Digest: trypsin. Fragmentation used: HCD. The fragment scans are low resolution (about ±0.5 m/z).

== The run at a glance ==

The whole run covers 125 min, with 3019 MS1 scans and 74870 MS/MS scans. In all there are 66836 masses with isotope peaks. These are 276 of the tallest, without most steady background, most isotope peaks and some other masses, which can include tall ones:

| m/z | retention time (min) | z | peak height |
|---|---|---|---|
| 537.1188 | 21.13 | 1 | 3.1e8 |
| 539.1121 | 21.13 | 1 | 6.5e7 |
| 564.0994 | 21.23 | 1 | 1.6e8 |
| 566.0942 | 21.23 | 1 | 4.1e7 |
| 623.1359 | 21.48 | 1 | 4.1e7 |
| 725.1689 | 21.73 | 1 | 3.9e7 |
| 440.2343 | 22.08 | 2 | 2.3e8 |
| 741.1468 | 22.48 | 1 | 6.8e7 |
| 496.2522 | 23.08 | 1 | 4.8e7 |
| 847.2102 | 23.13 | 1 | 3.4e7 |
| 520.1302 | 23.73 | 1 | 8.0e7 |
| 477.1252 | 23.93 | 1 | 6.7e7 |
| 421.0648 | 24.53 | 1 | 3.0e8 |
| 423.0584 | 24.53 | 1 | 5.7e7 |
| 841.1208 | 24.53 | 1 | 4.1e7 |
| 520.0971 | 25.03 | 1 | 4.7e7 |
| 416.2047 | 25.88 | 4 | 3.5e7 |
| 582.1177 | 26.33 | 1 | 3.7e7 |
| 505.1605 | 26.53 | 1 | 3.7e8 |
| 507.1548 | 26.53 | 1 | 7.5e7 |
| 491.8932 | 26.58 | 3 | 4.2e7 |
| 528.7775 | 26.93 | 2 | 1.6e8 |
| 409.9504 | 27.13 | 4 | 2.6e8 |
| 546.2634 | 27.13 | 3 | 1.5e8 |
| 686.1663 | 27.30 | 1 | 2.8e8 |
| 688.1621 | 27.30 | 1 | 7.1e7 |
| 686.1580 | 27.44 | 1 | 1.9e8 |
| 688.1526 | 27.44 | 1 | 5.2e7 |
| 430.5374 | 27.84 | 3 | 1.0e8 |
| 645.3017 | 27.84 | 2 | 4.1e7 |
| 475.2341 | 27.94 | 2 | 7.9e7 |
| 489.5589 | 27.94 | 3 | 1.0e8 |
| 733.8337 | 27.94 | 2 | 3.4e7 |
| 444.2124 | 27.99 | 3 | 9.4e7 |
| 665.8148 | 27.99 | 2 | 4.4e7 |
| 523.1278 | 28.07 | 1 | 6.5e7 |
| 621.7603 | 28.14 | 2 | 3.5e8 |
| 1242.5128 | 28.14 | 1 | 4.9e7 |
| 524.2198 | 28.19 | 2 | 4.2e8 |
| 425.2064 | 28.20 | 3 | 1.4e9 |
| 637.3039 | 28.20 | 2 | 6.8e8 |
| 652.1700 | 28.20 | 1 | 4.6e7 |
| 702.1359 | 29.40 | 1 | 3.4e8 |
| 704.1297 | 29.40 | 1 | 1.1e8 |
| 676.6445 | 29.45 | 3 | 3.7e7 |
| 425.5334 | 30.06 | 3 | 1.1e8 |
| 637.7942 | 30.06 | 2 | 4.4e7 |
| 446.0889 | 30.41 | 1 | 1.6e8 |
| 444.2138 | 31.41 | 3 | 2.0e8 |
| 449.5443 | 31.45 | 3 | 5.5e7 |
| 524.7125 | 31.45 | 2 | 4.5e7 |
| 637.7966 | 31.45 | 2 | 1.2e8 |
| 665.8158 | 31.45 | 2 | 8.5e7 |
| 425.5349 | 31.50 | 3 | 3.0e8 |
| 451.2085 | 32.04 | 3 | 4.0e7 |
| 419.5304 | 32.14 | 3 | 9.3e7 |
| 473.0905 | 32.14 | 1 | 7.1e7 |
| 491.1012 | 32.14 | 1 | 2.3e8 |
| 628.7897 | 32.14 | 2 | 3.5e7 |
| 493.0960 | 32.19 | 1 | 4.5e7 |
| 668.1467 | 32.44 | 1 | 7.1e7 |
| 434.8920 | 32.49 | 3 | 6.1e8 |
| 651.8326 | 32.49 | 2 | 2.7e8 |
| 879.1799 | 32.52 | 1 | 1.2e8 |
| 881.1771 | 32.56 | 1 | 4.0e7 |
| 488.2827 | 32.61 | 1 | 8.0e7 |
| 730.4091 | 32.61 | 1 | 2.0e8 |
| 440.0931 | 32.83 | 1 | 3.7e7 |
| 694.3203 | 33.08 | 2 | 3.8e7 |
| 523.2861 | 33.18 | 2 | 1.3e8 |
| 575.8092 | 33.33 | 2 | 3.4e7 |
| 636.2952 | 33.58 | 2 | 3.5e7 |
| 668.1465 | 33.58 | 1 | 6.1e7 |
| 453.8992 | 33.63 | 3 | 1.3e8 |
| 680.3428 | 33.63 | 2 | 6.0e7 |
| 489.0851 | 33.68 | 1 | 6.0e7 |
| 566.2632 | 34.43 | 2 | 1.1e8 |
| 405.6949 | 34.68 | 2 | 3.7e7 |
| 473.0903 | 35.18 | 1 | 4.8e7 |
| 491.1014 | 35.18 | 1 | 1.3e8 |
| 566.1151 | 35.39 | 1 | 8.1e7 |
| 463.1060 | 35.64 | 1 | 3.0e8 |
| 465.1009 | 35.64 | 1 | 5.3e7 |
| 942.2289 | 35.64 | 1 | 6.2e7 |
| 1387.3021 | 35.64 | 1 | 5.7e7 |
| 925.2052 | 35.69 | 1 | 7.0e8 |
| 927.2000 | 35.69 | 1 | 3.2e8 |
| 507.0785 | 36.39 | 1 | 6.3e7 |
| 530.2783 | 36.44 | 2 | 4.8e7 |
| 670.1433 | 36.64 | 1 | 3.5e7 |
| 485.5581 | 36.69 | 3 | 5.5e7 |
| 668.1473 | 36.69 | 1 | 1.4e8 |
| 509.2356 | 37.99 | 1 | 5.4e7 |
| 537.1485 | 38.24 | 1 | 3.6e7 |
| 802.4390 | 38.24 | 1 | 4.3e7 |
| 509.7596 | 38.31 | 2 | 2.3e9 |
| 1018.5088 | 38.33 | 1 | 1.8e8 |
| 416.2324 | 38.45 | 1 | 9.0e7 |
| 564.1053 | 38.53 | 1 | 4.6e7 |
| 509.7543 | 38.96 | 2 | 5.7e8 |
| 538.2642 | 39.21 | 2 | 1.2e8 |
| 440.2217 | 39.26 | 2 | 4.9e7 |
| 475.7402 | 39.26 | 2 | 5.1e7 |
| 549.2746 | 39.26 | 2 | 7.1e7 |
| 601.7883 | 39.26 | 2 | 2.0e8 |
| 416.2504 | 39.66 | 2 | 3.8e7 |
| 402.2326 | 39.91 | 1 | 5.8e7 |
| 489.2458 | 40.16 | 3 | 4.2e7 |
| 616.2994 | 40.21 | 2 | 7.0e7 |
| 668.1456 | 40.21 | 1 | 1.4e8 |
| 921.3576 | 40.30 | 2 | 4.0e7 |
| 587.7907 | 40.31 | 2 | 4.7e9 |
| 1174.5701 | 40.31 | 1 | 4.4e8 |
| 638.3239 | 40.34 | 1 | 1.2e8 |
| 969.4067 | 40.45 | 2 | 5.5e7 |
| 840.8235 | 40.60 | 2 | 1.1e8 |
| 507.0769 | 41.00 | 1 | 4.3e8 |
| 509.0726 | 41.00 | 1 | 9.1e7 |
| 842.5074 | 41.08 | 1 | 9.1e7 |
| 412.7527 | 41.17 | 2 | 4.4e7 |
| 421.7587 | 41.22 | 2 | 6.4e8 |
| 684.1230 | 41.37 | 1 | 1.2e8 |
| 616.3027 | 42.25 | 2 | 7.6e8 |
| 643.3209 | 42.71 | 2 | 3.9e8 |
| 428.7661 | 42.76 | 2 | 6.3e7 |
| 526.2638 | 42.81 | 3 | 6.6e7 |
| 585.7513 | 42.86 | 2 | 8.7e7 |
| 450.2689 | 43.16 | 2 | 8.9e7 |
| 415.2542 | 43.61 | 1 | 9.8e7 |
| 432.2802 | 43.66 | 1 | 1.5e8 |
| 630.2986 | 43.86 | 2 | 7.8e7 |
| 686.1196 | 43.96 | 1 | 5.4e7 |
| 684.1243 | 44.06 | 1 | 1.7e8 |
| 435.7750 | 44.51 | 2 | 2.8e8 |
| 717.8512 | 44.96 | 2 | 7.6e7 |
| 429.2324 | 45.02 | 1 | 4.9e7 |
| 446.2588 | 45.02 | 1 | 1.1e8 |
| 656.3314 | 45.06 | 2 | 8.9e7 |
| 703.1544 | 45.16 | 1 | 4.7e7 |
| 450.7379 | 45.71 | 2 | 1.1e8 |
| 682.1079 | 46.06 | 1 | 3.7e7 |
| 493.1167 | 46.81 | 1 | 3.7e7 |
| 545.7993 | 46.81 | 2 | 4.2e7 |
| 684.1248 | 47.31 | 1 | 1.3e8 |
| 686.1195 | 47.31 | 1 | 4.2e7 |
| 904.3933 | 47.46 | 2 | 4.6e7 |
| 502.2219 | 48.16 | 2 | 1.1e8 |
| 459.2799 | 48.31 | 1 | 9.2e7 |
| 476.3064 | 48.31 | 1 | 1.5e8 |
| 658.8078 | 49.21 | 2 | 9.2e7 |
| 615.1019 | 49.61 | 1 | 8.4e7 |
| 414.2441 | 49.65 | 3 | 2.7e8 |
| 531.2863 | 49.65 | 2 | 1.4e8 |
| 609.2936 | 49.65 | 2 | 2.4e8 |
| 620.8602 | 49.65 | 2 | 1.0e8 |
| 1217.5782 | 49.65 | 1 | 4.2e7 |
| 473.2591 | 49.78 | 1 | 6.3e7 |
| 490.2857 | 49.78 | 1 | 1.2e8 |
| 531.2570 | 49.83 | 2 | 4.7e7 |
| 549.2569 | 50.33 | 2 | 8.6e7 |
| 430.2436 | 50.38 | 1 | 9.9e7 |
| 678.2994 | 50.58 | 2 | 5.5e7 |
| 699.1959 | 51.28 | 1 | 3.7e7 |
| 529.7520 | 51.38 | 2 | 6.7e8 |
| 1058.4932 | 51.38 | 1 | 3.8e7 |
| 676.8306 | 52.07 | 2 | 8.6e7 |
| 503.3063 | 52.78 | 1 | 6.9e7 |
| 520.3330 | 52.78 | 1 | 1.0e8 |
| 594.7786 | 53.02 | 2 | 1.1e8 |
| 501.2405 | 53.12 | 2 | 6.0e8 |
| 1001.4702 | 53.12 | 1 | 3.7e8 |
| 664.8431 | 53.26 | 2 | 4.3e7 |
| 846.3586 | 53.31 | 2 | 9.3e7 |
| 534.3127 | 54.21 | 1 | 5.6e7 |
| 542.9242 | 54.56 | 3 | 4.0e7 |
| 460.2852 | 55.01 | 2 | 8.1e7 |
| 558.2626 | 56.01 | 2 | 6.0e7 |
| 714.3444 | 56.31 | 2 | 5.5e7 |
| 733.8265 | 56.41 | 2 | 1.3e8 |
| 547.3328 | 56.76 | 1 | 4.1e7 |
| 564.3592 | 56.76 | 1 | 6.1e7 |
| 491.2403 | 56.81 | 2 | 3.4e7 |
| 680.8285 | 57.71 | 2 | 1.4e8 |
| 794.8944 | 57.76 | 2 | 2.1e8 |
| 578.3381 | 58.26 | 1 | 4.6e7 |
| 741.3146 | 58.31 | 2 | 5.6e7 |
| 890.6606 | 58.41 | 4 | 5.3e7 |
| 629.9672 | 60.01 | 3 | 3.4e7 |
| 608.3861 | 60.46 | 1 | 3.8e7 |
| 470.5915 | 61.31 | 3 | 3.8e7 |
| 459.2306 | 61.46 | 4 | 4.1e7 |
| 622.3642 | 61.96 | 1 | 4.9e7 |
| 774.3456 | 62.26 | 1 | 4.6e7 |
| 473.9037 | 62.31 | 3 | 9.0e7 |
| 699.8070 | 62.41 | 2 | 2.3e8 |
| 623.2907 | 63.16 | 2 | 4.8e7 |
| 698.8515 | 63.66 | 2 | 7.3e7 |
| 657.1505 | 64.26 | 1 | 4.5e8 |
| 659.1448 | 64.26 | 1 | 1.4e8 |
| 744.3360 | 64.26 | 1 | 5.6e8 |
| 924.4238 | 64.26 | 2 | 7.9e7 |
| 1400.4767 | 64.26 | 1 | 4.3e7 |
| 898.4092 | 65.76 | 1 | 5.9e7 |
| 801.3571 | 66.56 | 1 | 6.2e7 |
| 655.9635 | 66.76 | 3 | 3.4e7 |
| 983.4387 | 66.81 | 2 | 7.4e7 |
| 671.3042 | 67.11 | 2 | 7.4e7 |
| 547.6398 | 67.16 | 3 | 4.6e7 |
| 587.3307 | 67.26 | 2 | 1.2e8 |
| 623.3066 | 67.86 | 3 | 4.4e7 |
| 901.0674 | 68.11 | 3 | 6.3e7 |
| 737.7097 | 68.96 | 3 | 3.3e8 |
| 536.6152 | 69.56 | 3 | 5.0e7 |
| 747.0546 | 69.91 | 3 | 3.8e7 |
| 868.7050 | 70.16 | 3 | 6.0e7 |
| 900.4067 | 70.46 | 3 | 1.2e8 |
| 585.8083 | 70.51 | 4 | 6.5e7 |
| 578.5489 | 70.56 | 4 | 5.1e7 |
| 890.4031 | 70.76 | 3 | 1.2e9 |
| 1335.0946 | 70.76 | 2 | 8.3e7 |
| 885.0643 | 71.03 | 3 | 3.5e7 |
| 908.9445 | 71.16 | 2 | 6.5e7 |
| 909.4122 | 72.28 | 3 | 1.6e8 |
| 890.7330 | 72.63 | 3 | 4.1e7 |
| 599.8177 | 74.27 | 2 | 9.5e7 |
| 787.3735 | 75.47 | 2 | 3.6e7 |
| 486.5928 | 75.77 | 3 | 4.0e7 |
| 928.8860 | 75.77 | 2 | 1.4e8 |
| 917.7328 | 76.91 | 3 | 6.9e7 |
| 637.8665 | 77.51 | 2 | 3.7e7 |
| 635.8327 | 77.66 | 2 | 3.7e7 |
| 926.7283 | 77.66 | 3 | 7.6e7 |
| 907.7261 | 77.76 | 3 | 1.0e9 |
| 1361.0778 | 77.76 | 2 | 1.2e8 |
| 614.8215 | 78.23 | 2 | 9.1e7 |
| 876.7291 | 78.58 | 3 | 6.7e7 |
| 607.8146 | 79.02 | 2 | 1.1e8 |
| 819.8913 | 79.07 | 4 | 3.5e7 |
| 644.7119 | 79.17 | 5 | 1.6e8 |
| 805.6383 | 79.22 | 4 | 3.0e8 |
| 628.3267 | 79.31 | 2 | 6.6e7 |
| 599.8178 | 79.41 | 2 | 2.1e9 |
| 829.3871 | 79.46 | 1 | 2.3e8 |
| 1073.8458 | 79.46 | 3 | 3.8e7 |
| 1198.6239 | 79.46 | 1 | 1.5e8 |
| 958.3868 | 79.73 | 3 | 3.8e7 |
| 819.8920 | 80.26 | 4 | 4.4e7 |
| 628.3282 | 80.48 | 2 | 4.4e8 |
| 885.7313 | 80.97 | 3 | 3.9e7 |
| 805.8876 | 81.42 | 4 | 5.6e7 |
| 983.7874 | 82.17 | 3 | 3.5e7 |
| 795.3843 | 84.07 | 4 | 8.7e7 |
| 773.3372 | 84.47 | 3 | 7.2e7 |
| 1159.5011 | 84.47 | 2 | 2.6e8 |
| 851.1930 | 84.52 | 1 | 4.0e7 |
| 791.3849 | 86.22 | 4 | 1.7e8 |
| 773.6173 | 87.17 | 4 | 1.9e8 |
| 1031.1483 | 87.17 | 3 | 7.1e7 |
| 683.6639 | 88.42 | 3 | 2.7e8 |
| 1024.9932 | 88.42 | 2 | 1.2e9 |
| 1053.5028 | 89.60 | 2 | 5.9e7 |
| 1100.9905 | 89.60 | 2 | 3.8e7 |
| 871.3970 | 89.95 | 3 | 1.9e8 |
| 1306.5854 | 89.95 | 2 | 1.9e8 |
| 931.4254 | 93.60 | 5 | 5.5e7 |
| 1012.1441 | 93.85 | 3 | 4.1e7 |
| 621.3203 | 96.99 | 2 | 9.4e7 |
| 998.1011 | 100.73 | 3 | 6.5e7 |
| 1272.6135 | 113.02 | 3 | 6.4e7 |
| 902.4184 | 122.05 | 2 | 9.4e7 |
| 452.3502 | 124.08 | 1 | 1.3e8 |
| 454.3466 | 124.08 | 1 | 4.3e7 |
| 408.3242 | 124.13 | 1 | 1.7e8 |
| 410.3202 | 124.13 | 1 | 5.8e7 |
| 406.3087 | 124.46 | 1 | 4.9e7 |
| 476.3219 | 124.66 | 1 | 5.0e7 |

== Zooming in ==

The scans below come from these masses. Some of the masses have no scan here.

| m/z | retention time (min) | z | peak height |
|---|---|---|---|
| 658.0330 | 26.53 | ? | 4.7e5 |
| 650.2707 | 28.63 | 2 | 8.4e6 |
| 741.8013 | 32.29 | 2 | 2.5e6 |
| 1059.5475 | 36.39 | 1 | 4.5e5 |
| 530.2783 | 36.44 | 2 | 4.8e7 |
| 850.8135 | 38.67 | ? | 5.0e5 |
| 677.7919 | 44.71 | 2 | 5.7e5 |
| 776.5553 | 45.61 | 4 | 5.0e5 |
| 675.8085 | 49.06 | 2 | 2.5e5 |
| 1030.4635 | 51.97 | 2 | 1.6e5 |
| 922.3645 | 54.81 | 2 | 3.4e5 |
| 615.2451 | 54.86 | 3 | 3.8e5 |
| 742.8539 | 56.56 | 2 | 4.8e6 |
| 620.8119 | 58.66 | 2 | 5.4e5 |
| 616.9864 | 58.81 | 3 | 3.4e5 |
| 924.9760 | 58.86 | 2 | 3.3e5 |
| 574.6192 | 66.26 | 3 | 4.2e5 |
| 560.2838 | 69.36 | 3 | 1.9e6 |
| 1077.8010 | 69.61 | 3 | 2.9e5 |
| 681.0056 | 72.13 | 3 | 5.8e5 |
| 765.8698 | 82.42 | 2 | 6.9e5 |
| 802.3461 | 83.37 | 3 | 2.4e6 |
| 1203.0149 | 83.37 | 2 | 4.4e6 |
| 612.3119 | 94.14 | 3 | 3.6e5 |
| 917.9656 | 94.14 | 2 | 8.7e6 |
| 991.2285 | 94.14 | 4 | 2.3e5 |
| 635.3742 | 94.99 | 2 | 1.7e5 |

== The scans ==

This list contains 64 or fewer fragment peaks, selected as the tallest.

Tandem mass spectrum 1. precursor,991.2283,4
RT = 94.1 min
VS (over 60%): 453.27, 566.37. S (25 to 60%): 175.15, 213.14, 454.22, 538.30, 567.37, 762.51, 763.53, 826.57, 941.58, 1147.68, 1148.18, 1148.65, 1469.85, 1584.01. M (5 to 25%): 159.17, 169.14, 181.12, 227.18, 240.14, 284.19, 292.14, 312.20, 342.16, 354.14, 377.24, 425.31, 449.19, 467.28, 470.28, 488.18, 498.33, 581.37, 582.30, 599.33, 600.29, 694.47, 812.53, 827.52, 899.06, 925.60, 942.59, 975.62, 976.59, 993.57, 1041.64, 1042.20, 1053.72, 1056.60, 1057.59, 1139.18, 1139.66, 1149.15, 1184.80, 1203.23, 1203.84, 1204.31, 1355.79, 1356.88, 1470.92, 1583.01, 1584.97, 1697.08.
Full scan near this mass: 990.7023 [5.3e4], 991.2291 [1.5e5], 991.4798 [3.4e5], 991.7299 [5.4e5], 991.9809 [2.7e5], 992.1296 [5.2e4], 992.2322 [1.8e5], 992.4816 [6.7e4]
Likeliest peptide: VSEHIPVYQQEDDQPDVWTLLNGNKDDFLIYDR
Posterior probability: 0.99
What each peak is: 159.17 is immonium W | 169.14 is b2-H2O | 175.15 is y1 | 227.18 is b4^2+ or y3^2+ | 425.31 is a4 | 453.27 is y3 or b4 | 566.37 is y4 or b5 | 762.51 is b7 | 763.53 is b7 iso1 | 826.57 is y6 | 827.52 is y6 iso1 | 899.06 is y15^2+ | 925.60 is b8 | 941.58 is y7 | 942.59 is y7 iso1 | 1041.64 is y17^2+ | 1053.72 is b9 | 1056.60 is y8 | 1057.59 is y8 iso1 | 1147.68 is y19^2+ | 1184.80 is y9 | 1355.79 is y11 | 1356.88 is y11 iso1 | 1469.85 is y12 | 1470.92 is y12 iso1 | 1583.01 is y13

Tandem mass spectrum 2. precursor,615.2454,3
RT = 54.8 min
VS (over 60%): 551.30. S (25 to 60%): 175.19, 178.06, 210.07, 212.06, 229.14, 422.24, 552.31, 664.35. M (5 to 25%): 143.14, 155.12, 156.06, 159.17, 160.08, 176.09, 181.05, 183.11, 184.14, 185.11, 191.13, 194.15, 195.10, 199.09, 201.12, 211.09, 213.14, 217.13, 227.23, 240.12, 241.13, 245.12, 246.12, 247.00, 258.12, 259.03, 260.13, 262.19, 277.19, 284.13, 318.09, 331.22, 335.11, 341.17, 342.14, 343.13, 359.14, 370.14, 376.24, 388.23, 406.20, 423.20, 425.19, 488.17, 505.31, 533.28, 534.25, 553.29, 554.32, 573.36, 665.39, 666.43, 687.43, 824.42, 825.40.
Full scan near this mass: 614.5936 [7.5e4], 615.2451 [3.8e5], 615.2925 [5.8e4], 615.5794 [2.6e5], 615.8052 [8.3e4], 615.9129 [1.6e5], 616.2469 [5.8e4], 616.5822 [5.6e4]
Likeliest peptide: NNFEEEEQC[+57.0215]LESC[+57.0215]R
Posterior probability: 0.99
What each peak is: 175.19 is y1 | 201.12 is a2 | 229.14 is b2 | 335.11 is y2 | 376.24 is b3 | 422.24 is y3 | 423.20 is y3 iso1 | 505.31 is b4 | 533.28 is y4-H2O | 551.30 is y4 | 552.31 is y4 iso1 | 664.35 is y5 | 665.39 is y5 iso1 | 824.42 is y6 | 825.40 is y6 iso1

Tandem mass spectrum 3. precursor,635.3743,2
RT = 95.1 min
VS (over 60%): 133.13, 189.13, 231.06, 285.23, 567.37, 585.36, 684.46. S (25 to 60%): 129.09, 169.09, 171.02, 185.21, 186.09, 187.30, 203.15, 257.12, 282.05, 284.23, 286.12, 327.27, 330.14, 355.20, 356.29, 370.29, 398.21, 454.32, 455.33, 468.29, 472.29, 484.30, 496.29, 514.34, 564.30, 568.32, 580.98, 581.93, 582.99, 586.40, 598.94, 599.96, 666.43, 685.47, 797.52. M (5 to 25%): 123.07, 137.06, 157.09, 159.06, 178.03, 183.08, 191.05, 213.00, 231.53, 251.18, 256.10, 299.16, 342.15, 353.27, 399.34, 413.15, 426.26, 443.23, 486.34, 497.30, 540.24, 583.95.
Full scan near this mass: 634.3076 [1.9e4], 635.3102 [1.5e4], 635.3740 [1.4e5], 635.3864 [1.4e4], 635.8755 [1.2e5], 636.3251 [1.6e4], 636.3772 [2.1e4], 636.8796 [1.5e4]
Likeliest peptide: TEVLAAVIAGGVIG
Posterior probability: 0.99
What each peak is: 189.13 is y2 | 203.15 is a2 | 231.06 is b2 | 327.27 is y4-H2O | 330.14 is b3 | 443.23 is b4 | 486.34 is a5 | 496.29 is b5-H2O | 514.34 is b5 | 567.37 is b6-H2O | 568.32 is b6-H2O iso1 | 585.36 is b6 | 586.40 is y7 | 666.43 is b7-H2O | 684.46 is b7 | 685.47 is y8 | 797.52 is b8

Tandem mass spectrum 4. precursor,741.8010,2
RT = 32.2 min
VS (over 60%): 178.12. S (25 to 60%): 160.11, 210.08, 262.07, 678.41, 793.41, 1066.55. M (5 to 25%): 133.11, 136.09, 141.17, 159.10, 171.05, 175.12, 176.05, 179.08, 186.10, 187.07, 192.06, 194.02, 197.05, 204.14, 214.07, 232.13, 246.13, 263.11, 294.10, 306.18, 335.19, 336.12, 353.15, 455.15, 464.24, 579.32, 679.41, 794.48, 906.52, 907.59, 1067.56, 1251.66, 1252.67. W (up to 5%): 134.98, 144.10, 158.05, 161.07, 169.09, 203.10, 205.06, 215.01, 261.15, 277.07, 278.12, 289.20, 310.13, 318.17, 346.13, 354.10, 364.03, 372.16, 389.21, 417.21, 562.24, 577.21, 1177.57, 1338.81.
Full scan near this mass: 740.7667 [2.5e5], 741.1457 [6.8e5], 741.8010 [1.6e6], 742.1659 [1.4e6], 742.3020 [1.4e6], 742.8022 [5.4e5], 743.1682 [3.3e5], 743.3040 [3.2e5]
Likeliest peptide: [+57.0215]-SSGQC[+57.0215]LDVDEC[+57.0215]R
Posterior probability: 0.85
What each peak is: 175.12 is y1 | 204.14 is a2 | 214.07 is b2-H2O | 232.13 is b2 | 261.15 is a3 | 289.20 is b3 | 318.17 is y2-NH3 | 335.19 is y2 | 389.21 is a4 | 417.21 is b4 | 464.24 is y3 | 562.24 is y4-NH3 | 577.21 is b5 | 579.32 is y4 | 678.41 is y5 | 679.41 is y5 iso1 | 793.41 is y6 | 794.48 is y6 iso1 | 906.52 is y7 | 907.59 is y7 iso1 | 1066.55 is y8 | 1067.56 is y8 iso1 | 1177.57 is y9-NH3 | 1251.66 is y10 | 1252.67 is y10 iso1

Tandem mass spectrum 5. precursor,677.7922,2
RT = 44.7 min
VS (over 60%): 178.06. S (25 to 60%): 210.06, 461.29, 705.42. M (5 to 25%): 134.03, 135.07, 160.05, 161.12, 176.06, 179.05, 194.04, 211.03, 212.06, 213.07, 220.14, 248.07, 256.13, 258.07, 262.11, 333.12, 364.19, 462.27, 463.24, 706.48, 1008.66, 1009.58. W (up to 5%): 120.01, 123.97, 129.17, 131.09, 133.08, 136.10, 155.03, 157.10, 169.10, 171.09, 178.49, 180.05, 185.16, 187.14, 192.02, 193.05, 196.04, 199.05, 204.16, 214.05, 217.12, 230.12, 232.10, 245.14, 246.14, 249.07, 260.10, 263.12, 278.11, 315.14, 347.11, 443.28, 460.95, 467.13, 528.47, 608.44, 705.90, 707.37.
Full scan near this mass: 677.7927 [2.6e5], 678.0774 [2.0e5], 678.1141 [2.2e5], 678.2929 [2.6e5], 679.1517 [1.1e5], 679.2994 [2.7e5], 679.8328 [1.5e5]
Likeliest peptide: SC[+57.0215]VSTDPFPC[+57.0215]GK
Posterior probability: 0.99
What each peak is: 129.17 is y1-H2O | 187.14 is y2-NH3 | 204.16 is y2 | 220.14 is a2 | 230.12 is b2-H2O | 248.07 is b2 | 364.19 is y3 | 443.28 is y4-H2O | 461.29 is y4 | 462.27 is y4 iso1 | 608.44 is y5 | 705.42 is y6 | 1008.66 is y9 | 1009.58 is y9 iso1

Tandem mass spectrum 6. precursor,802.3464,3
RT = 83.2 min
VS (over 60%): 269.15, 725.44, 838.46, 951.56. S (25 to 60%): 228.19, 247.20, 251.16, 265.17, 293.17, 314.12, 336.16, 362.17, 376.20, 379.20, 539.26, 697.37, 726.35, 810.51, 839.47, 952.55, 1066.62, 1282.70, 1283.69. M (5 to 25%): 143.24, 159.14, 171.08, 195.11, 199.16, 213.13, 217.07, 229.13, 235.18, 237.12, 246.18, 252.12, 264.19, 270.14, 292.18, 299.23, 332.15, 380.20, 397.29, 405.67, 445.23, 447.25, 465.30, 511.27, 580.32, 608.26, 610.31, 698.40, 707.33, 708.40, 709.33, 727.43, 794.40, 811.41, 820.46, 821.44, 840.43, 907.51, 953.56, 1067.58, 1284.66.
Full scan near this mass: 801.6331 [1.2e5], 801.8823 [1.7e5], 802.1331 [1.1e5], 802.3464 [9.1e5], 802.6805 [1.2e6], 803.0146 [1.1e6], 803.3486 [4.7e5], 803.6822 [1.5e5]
Likeliest peptide: GNDDHWIIDTDYETYAVQYS
Posterior probability: 0.90
What each peak is: 159.14 is immonium W | 269.15 is y2 | 397.29 is y3 | 511.27 is a5 | 539.26 is b5 | 697.37 is a6 | 707.33 is b6-H2O | 708.40 is b6-NH3 | 725.44 is b6 | 726.35 is b6 iso1 | 810.51 is a7 | 820.46 is b7-H2O | 821.44 is b7-NH3 | 838.46 is b7 or b14^2+ | 951.56 is b8 | 952.55 is b8 iso1 | 1066.62 is b9 | 1067.58 is b9 iso1 | 1282.70 is b11 | 1283.69 is b11 iso1

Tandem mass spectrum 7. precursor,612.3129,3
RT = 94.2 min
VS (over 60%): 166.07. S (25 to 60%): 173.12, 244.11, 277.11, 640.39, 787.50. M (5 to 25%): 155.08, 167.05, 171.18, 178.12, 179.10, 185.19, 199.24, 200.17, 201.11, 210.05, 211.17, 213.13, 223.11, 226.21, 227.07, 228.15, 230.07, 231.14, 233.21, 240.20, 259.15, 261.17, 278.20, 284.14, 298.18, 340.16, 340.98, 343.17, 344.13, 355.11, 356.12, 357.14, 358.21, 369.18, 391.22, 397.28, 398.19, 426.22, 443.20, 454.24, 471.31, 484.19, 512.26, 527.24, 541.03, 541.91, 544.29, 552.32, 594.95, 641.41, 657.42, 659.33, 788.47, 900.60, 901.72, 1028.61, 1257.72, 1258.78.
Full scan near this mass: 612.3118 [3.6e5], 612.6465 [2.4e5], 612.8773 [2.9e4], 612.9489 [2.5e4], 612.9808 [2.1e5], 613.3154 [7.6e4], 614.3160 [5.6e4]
Likeliest peptide: KDPEGLFLQDNIVAEF
Posterior probability: 0.99
What each peak is: 166.07 is y1 | 171.18 is b3^2+ | 226.21 is b2-H2O | 244.11 is b2 | 277.11 is y2-H2O | 527.24 is b5 | 640.39 is b6 | 641.41 is b6 iso1 | 787.50 is b7 | 788.47 is b7 iso1 | 900.60 is b8 | 901.72 is b8 iso1 | 1028.61 is b9 | 1257.72 is b11

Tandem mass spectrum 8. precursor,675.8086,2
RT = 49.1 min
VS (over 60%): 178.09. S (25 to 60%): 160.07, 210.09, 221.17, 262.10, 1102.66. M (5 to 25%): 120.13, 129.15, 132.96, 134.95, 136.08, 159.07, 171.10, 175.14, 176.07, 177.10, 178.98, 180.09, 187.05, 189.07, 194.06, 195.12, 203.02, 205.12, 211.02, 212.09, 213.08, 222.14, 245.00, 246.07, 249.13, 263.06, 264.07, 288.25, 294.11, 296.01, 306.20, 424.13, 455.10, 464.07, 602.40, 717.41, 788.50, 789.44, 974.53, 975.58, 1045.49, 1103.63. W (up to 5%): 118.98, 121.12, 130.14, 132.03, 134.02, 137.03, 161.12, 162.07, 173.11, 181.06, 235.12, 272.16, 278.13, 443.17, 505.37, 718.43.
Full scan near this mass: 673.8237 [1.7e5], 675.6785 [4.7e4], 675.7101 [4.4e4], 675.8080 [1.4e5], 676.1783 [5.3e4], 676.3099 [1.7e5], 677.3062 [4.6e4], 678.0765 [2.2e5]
Likeliest peptide: TFGAGEADC[+57.0215]GLRP
Posterior probability: 0.99
What each peak is: 120.13 is immonium F | 221.17 is a2 | 249.13 is b2 | 272.16 is y2 | 288.25 is b3-H2O | 306.20 is b3 | 602.40 is y5 | 717.41 is y6 | 788.50 is y7 | 789.44 is y7 iso1 | 974.53 is y9 | 975.58 is y9 iso1 | 1045.49 is y10 | 1102.66 is y11 | 1103.63 is y11 iso1

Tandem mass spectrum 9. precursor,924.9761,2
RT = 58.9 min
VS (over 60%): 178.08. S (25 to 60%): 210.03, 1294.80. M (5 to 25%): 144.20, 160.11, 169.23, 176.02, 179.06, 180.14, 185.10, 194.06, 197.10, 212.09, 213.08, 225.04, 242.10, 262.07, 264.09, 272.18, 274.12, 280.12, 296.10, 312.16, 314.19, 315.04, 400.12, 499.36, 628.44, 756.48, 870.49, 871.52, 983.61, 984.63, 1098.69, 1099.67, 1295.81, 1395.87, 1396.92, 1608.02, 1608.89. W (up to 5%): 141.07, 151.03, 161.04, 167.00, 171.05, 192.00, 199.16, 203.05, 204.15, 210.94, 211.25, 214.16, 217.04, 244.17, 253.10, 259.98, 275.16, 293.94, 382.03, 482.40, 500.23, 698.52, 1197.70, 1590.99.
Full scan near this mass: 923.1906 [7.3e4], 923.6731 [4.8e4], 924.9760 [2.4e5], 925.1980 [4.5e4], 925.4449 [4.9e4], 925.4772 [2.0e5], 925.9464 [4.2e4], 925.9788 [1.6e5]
Likeliest peptide: LQPDTPVDINQENIPR
Posterior probability: 0.99
What each peak is: 272.18 is y2 | 482.40 is y4-NH3 | 499.36 is y4 | 628.44 is y5 | 698.52 is y12^2+ | 756.48 is y6 | 870.49 is y7 | 871.52 is y7 iso1 | 983.61 is y8 | 984.63 is y8 iso1 | 1098.69 is y9 | 1099.67 is y9 iso1 | 1197.70 is y10 | 1294.80 is y11 | 1295.81 is y11 iso1 | 1395.87 is y12 | 1396.92 is y12 iso1 | 1590.99 is y14-NH3 | 1608.02 is y14 | 1608.89 is y14 iso1

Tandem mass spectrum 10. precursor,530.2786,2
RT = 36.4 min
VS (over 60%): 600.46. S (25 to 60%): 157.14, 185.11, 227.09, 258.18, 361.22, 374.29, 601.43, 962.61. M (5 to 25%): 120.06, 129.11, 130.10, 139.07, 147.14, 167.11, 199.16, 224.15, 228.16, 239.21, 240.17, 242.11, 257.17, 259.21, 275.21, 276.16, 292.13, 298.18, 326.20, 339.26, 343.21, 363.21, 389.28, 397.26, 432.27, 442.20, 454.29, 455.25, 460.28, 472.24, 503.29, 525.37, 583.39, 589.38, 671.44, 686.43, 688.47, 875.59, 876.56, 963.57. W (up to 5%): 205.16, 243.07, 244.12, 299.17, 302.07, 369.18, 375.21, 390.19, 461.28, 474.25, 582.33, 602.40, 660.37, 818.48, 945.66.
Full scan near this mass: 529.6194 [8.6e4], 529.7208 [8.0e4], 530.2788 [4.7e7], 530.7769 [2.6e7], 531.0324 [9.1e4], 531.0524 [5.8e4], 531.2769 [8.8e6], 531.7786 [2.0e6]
Likeliest peptide: PSGFAPEVQK
Posterior probability: 0.99
What each peak is: 120.06 is immonium F | 129.11 is y1-H2O | 147.14 is y1 | 157.14 is a2 | 167.11 is b2-H2O | 185.11 is b2 | 224.15 is b3-H2O | 242.11 is b3 | 257.17 is y2-H2O | 258.18 is y2-NH3 | 275.21 is y2 | 361.22 is a4 | 374.29 is y3 | 375.21 is y3 iso1 | 389.28 is b4 | 390.19 is b4 iso1 | 432.27 is a5 | 442.20 is b5-H2O | 460.28 is b5 | 461.28 is b5 iso1 | 503.29 is y4 | 582.33 is y5-H2O | 583.39 is y5-NH3 | 600.46 is y5 | 601.43 is y5 iso1 | 671.44 is y6 | 686.43 is b7 | 818.48 is y7 | 875.59 is y8 | 876.56 is y8 iso1 | 962.61 is y9 | 963.57 is y9 iso1

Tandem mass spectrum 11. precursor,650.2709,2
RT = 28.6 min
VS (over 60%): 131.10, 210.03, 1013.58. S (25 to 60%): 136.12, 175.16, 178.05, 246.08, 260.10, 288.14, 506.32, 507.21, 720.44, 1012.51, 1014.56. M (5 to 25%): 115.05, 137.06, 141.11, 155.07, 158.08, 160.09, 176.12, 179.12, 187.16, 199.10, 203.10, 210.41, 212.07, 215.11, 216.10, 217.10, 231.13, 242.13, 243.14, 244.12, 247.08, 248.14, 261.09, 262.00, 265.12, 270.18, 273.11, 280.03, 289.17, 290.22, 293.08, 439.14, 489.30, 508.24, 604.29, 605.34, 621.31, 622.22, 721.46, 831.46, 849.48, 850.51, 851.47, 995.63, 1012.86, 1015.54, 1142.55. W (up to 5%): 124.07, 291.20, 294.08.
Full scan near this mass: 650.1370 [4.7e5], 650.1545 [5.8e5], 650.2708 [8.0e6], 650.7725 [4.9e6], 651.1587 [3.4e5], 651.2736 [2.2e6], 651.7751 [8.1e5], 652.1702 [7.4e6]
Likeliest peptide: [+57.0215]-TEYEVDSEDR
Posterior probability: 0.60
Other contenders: TE[+57.0215]YEVDSEDR 0.10
The fragments leave the site open.
What each peak is for the leading candidate: 131.10 is a1 | 136.12 is immonium Y | 158.08 is y1-NH3 | 175.16 is y1 | 260.10 is a2 | 270.18 is b2-H2O | 273.11 is y2-NH3 | 288.14 is b2 | 290.22 is y2 | 489.30 is y4-NH3 | 506.32 is y4 | 604.29 is y5-NH3 | 621.31 is y5 | 622.22 is y5 iso1 | 720.44 is y6 | 831.46 is y7-H2O | 849.48 is y7 | 1012.51 is y8

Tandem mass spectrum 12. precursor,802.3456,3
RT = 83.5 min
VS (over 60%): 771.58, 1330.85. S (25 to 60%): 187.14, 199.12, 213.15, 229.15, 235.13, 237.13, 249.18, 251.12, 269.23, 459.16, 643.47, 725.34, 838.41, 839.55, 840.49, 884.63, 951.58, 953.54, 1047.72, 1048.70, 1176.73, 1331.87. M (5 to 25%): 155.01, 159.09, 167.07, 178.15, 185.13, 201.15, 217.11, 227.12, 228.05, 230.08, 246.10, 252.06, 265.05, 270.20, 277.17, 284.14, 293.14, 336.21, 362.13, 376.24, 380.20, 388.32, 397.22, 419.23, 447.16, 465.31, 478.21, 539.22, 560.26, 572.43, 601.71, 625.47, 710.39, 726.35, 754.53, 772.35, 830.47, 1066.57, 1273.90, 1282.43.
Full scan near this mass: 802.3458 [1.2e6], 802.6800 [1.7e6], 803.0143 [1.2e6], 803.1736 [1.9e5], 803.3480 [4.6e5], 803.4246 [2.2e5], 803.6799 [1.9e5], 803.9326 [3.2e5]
Same precursor as scan 6 and at about the same time. Shared peaks include scan 6's b5, b6, b8, b9, b11, y2 and y3.
Likeliest peptide: GNDDHWIIDTDYETYAVQYS
Posterior probability: 0.90
What each peak is: 159.09 is immonium W | 251.12 is y2-H2O | 269.23 is y2 | 380.20 is y3-NH3 | 397.22 is y3 | 539.22 is b5 | 725.34 is b6 | 726.35 is b6 iso1 | 838.41 is b7 or b14^2+ | 951.58 is b8 | 1066.57 is b9 | 1282.43 is b11

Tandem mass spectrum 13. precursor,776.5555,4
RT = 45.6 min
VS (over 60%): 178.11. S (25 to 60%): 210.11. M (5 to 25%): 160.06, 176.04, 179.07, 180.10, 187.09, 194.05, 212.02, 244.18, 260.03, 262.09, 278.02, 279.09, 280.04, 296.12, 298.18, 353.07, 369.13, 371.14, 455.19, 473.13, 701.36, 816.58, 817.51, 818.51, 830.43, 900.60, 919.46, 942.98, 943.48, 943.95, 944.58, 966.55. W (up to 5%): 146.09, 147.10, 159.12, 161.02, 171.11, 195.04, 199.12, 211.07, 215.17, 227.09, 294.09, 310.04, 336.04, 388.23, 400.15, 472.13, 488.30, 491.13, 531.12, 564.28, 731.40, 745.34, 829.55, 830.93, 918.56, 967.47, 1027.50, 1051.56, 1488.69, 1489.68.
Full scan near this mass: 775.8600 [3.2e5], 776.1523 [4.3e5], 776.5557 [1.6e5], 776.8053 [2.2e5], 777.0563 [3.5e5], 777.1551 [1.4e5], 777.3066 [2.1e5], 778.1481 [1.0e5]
Likeliest peptide: LTSGEWGC[+57.0215]C[+57.0215]PAPEAVC[+57.0215]C[+57.0215]SDHQHC[+57.0215]C[+57.0215]PK
Posterior probability: 0.90
What each peak is: 159.12 is immonium W | 187.09 is a2 | 215.17 is b2 | 227.09 is y2-NH3 | 244.18 is y2 | 488.30 is b5 | 564.28 is y4 | 701.36 is y5 | 731.40 is b7 | 942.98 is y15^2+ | 966.55 is y7 | 967.47 is y7 iso1 | 1051.56 is b9

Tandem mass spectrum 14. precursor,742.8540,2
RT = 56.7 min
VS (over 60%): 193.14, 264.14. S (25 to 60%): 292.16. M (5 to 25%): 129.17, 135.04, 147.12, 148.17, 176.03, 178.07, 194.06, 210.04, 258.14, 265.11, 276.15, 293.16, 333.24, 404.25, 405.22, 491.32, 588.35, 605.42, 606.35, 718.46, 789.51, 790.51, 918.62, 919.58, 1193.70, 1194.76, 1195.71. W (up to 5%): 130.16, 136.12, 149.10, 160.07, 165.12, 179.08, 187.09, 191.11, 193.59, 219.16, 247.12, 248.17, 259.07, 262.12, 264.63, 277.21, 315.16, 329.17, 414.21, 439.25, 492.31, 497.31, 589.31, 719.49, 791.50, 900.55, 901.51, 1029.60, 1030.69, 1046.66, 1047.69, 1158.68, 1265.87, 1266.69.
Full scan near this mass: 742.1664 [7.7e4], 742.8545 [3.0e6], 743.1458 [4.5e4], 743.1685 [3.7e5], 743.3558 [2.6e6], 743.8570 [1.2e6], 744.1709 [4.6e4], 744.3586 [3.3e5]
Likeliest peptide: [+57.0215]-YAFQEALNSAGEK
Posterior probability: 0.70
What each peak is: 129.17 is y1-H2O | 147.12 is y1 | 193.14 is a1 | 258.14 is y2-H2O | 264.14 is a2 | 276.15 is y2 | 292.16 is b2 | 315.16 is y3-H2O | 333.24 is y3 | 404.25 is y4 | 439.25 is b3 | 491.32 is y5 | 492.31 is y5 iso1 | 605.42 is y6 | 718.46 is y7 | 719.49 is y7 iso1 | 789.51 is y8 | 900.55 is y9-H2O | 901.51 is y9-NH3 | 918.62 is y9 | 1029.60 is y10-NH3 | 1046.66 is y10 | 1193.70 is y11

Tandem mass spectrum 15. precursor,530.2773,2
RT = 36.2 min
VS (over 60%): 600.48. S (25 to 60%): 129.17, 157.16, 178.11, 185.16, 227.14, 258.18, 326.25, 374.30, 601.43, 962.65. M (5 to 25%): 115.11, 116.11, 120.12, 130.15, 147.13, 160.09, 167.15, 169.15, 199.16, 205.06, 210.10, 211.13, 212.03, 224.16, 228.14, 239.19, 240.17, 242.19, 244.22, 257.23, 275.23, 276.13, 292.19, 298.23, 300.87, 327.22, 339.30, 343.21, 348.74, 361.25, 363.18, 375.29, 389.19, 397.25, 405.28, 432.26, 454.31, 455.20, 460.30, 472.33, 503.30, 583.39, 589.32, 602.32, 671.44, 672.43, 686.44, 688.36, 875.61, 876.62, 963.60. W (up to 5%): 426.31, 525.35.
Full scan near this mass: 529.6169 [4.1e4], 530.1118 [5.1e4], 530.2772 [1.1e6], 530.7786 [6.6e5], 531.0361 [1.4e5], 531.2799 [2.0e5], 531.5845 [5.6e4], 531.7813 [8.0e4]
The same precursor as scan 10 and at about the same time. Shared peaks include scan 10's y1, y2, y3, y4, y5, y6, y8 and y9.
Likeliest peptide: PSGFAPEVQK
Posterior probability: 0.99
What each peak is: 120.12 is immonium F | 129.17 is y1-H2O | 147.13 is y1 | 157.16 is a2 | 167.15 is b2-H2O | 185.16 is b2 | 224.16 is b3-H2O | 242.19 is b3 | 257.23 is y2-H2O | 258.18 is y2-NH3 | 275.23 is y2 | 300.87 is y5^2+ | 361.25 is a4 | 374.30 is y3 | 375.29 is y3 iso1 | 389.19 is b4 | 432.26 is a5 | 460.30 is b5 | 503.30 is y4 | 583.39 is y5-NH3 | 600.48 is y5 | 601.43 is y5 iso1 | 671.44 is y6 | 672.43 is y6 iso1 | 686.44 is b7 | 875.61 is y8 | 876.62 is y8 iso1 | 962.65 is y9 | 963.60 is y9 iso1

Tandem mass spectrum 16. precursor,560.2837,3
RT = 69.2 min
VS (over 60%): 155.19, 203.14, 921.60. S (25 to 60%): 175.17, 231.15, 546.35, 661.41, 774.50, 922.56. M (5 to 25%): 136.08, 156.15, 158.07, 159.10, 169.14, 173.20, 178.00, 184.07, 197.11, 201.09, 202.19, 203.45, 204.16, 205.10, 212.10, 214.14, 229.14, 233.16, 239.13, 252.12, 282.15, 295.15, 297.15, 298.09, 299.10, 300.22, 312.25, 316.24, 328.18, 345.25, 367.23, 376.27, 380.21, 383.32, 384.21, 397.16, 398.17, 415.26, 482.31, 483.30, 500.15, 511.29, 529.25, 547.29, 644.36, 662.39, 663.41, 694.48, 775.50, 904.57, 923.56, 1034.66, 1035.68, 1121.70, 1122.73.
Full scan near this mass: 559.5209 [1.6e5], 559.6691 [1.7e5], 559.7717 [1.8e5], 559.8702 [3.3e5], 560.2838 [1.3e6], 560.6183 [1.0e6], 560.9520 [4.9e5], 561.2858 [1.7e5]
Likeliest peptide: VMVNNSIFLDYAHR
Posterior probability: 0.99
What each peak is: 136.08 is immonium Y | 175.17 is y1 | 203.14 is a2 | 231.15 is b2 | 312.25 is y2 | 383.32 is y3 | 546.35 is y4 | 547.29 is y4 iso1 | 644.36 is y5-NH3 | 661.41 is y5 | 662.39 is y5 iso1 | 774.50 is y6 | 775.50 is y6 iso1 | 904.57 is y7-NH3 | 921.60 is y7 | 922.56 is y7 iso1 | 1034.66 is y8 | 1035.68 is y8 iso1 | 1121.70 is y9 | 1122.73 is y9 iso1

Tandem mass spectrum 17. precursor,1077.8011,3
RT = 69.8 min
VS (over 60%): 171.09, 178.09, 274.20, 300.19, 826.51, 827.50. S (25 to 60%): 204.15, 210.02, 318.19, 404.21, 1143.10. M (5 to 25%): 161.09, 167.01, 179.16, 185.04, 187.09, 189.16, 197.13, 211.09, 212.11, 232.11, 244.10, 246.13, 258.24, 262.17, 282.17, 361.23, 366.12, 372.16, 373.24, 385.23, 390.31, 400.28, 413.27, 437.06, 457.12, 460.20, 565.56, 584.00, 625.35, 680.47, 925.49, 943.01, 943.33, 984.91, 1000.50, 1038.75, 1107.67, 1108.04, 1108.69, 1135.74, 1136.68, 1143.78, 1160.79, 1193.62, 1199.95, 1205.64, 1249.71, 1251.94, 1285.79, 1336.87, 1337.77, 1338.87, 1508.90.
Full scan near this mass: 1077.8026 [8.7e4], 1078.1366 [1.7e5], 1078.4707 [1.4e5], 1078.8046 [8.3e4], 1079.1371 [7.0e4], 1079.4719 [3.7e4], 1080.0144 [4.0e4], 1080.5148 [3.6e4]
Likeliest peptide: STELC[+57.0215]AGDLAGGTDSC[+57.0215]QGDSGGPLVC[+57.0215]FEKDK
Posterior probability: 0.99
What each peak is: 161.09 is a2 | 171.09 is b2-H2O | 189.16 is b2 | 262.17 is y2 | 300.19 is b3-H2O | 318.19 is b3 | 390.31 is y3 | 413.27 is b4-H2O | 625.35 is y11^2+ | 826.51 is y6 | 925.49 is y7 | 1107.67 is y21^2+ | 1135.74 is y9 | 1143.10 is y22^2+ | 1199.95 is y23^2+ | 1205.64 is a13 | 1249.71 is y11 | 1285.79 is y25^2+ | 1336.87 is y12 | 1337.77 is y12 iso1 | 1508.90 is y14

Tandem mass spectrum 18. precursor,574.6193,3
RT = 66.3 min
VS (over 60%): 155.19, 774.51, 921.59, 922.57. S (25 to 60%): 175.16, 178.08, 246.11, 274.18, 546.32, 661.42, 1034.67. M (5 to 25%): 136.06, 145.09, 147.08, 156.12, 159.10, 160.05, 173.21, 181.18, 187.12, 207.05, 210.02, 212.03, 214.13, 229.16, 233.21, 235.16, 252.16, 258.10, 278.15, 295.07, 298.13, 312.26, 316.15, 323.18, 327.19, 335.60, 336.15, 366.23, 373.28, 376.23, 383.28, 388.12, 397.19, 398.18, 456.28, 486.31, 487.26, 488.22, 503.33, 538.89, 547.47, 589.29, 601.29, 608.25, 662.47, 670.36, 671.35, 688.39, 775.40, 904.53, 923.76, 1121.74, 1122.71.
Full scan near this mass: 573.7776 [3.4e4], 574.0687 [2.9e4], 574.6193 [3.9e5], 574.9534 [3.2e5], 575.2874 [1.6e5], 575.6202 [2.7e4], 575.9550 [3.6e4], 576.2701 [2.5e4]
Relative to scan 16, the neutral mass is about 43.01 Da heavier. Shared peaks include scan 16's y2, y3, y4, y5, y6, y7, y8 and y9. Shifted by that mass: that scan's b2 to 274.18.
Likeliest peptide: [+43.0058]-VMVNNSIFLDYAHR
Posterior probability: 0.90
What each peak is: 136.06 is immonium Y | 175.16 is y1 | 246.11 is a2 | 274.18 is b2 | 312.26 is y2 | 366.23 is y3-NH3 | 373.28 is b3 | 383.28 is y3 | 487.26 is b4 | 546.32 is y4 | 547.47 is y4 iso1 | 601.29 is b5 | 661.42 is y5 | 662.47 is y5 iso1 | 670.36 is b6-H2O or b11^2+ | 671.35 is b6-NH3 | 688.39 is b6 | 774.51 is y6 | 775.40 is y6 iso1 | 904.53 is y7-NH3 | 921.59 is y7 | 922.57 is y7 iso1 | 1034.67 is y8 | 1121.74 is y9 | 1122.71 is y9 iso1

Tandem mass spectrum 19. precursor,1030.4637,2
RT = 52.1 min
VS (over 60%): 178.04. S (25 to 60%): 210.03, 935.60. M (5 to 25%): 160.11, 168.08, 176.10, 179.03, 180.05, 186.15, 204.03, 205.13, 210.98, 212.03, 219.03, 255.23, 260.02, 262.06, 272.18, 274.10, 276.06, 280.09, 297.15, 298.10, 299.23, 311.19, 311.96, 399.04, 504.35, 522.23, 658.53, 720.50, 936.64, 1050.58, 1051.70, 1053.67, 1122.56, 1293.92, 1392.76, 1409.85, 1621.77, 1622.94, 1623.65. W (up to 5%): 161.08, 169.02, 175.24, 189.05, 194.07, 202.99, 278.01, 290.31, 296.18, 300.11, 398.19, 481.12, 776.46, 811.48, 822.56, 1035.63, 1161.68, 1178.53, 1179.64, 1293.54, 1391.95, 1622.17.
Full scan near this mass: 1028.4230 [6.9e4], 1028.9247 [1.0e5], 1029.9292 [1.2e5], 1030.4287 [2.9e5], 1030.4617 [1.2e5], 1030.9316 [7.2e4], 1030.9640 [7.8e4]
Likeliest peptide: AAPAQPDGTESEWTDVETR
Posterior probability: 0.90
What each peak is: 175.24 is y1 | 212.03 is a3 | 276.06 is y2 | 311.19 is b4 | 504.35 is y4 | 720.50 is y6 | 811.48 is y14^2+ | 1035.63 is y8 | 1122.56 is y9 | 1621.77 is y14

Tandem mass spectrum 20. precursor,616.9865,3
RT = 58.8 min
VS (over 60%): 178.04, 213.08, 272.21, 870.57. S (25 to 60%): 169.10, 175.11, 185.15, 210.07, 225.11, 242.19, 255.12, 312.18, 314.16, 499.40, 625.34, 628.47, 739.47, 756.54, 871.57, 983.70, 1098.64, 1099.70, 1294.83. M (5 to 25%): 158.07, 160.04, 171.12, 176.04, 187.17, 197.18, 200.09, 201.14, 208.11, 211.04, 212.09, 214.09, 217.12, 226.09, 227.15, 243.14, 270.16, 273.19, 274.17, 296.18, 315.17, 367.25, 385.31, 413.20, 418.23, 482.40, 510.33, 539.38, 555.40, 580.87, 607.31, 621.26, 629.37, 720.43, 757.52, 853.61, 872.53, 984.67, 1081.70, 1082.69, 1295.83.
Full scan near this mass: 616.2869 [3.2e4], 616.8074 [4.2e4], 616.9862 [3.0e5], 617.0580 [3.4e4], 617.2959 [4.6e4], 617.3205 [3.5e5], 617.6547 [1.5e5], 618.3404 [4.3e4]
The same neutral mass as scan 9, at another charge and at about the same time. The peaks in common include scan 9's y2, y4, y5, y6, y7, y8, y9 and y11.
Likeliest peptide: LQPDTPVDINQENIPR
Posterior probability: 0.99
What each peak is: 175.11 is y1 | 242.19 is b2 | 272.21 is y2 | 385.31 is y3 | 482.40 is y4-NH3 | 499.40 is y4 | 555.40 is b5 | 628.47 is y5 | 629.37 is y5 iso1 | 739.47 is y6-NH3 | 756.54 is y6 | 757.52 is y6 iso1 | 870.57 is y7 | 871.57 is y7 iso1 | 983.70 is y8 | 984.67 is y8 iso1 | 1098.64 is y9 | 1099.70 is y9 iso1 | 1294.83 is y11 | 1295.83 is y11 iso1

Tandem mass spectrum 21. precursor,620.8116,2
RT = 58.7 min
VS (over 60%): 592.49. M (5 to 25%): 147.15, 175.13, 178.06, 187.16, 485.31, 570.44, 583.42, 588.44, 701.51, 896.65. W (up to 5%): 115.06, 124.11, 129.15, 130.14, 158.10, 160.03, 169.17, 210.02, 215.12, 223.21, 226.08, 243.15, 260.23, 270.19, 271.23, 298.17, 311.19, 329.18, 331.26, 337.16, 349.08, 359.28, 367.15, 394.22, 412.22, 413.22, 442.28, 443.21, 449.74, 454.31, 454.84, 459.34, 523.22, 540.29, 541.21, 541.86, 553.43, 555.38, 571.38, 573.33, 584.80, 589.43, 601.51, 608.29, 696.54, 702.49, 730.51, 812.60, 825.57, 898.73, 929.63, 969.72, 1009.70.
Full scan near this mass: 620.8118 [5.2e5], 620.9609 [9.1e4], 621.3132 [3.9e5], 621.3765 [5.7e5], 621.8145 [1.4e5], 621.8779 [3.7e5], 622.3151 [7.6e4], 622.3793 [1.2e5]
Likeliest peptide: [-17.0265]-QGENQIEQALK
Posterior probability: 0.99
What each peak is: 129.15 is y1-H2O | 130.14 is y1-NH3 | 147.15 is y1 | 169.17 is b2 | 260.23 is y2 | 331.26 is y3 | 412.22 is b4 | 442.28 is y4-NH3 | 459.34 is y4 | 540.29 is b5 | 541.21 is b5 iso1 | 570.44 is y5-H2O | 588.44 is y5 | 589.43 is y5 iso1 | 701.51 is y6 | 702.49 is y6 iso1

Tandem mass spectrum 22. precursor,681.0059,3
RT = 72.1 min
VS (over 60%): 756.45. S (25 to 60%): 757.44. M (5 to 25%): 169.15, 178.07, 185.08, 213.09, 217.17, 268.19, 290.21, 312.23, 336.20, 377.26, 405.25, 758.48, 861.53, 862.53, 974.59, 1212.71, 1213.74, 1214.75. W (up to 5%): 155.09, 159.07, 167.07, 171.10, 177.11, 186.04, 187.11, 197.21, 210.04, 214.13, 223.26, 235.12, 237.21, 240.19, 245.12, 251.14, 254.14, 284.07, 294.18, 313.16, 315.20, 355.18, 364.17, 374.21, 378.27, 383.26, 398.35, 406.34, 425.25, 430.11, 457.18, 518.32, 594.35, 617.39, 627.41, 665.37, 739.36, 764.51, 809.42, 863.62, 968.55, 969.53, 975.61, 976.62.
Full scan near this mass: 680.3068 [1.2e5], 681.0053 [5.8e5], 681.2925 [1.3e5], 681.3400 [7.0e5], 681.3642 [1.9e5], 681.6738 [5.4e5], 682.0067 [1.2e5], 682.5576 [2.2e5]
Likeliest peptide: DPVIPGIHPFPDPREPEE
Posterior probability: 0.75
What each peak is: 185.08 is a2 | 213.09 is b2 | 294.18 is b3-H2O | 312.23 is b3 | 374.21 is y3 | 425.25 is b4 | 739.36 is y6-NH3 | 756.45 is y6 | 757.44 is y6 iso1 | 968.55 is y8 | 969.53 is y8 iso1 | 1212.71 is y10 | 1213.74 is y10 iso1

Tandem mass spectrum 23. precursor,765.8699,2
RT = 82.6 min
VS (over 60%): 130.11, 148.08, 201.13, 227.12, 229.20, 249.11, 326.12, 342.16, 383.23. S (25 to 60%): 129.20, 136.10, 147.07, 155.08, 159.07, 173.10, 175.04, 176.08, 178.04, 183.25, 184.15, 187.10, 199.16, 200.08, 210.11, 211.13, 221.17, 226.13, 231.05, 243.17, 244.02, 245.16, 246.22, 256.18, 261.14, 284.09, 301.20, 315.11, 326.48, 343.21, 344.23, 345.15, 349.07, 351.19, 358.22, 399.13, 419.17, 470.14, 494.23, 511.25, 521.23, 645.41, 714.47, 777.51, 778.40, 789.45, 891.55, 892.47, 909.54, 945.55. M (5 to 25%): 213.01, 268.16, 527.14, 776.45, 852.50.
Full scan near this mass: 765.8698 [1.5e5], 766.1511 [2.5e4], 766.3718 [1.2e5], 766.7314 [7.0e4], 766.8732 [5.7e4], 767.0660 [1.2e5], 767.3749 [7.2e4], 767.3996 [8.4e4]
Likeliest peptide: FTLGPEDQGPLDIE
Posterior probability: 0.90
What each peak is: 148.08 is y1 | 221.17 is a2 | 231.05 is b2-H2O | 243.17 is y2-H2O | 249.11 is b2 | 261.14 is y2 | 344.23 is b3-H2O | 358.22 is y3-H2O | 419.17 is b4 | 645.41 is b6 | 945.55 is b9

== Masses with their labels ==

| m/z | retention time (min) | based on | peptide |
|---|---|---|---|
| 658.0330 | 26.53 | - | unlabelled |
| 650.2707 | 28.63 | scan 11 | [+57.0215]-TEYEVDSEDR (uncertain) |
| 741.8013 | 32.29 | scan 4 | [+57.0215]-SSGQC[+57.0215]LDVDEC[+57.0215]R |
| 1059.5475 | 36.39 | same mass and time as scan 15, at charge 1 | PSGFAPEVQK |
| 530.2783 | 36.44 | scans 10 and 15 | PSGFAPEVQK |
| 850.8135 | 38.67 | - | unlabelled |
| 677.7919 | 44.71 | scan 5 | SC[+57.0215]VSTDPFPC[+57.0215]GK |
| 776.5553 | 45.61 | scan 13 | LTSGEWGC[+57.0215]C[+57.0215]PAPEAVC[+57.0215]C[+57.0215]SDHQHC[+57.0215]C[+57.0215]PK |
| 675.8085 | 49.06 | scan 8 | TFGAGEADC[+57.0215]GLRP |
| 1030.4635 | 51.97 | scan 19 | AAPAQPDGTESEWTDVETR |
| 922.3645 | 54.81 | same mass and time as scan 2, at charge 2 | NNFEEEEQC[+57.0215]LESC[+57.0215]R |
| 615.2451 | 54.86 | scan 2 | NNFEEEEQC[+57.0215]LESC[+57.0215]R |
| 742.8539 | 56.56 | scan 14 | [+57.0215]-YAFQEALNSAGEK (uncertain) |
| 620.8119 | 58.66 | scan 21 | [-17.0265]-QGENQIEQALK |
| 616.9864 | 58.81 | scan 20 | LQPDTPVDINQENIPR |
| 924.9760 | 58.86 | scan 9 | LQPDTPVDINQENIPR |
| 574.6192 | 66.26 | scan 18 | [+43.0058]-VMVNNSIFLDYAHR |
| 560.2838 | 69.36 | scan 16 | VMVNNSIFLDYAHR |
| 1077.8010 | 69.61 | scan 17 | STELC[+57.0215]AGDLAGGTDSC[+57.0215]QGDSGGPLVC[+57.0215]FEKDK |
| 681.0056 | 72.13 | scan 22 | DPVIPGIHPFPDPREPEE (uncertain) |
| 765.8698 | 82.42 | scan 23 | FTLGPEDQGPLDIE |
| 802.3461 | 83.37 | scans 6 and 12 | GNDDHWIIDTDYETYAVQYS |
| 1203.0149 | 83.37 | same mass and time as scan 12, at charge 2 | GNDDHWIIDTDYETYAVQYS |
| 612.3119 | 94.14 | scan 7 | KDPEGLFLQDNIVAEF |
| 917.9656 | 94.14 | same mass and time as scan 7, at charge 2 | KDPEGLFLQDNIVAEF |
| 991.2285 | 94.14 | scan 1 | VSEHIPVYQQEDDQPDVWTLLNGNKDDFLIYDR |
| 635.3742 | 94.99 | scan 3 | TEVLAAVIAGGVIG |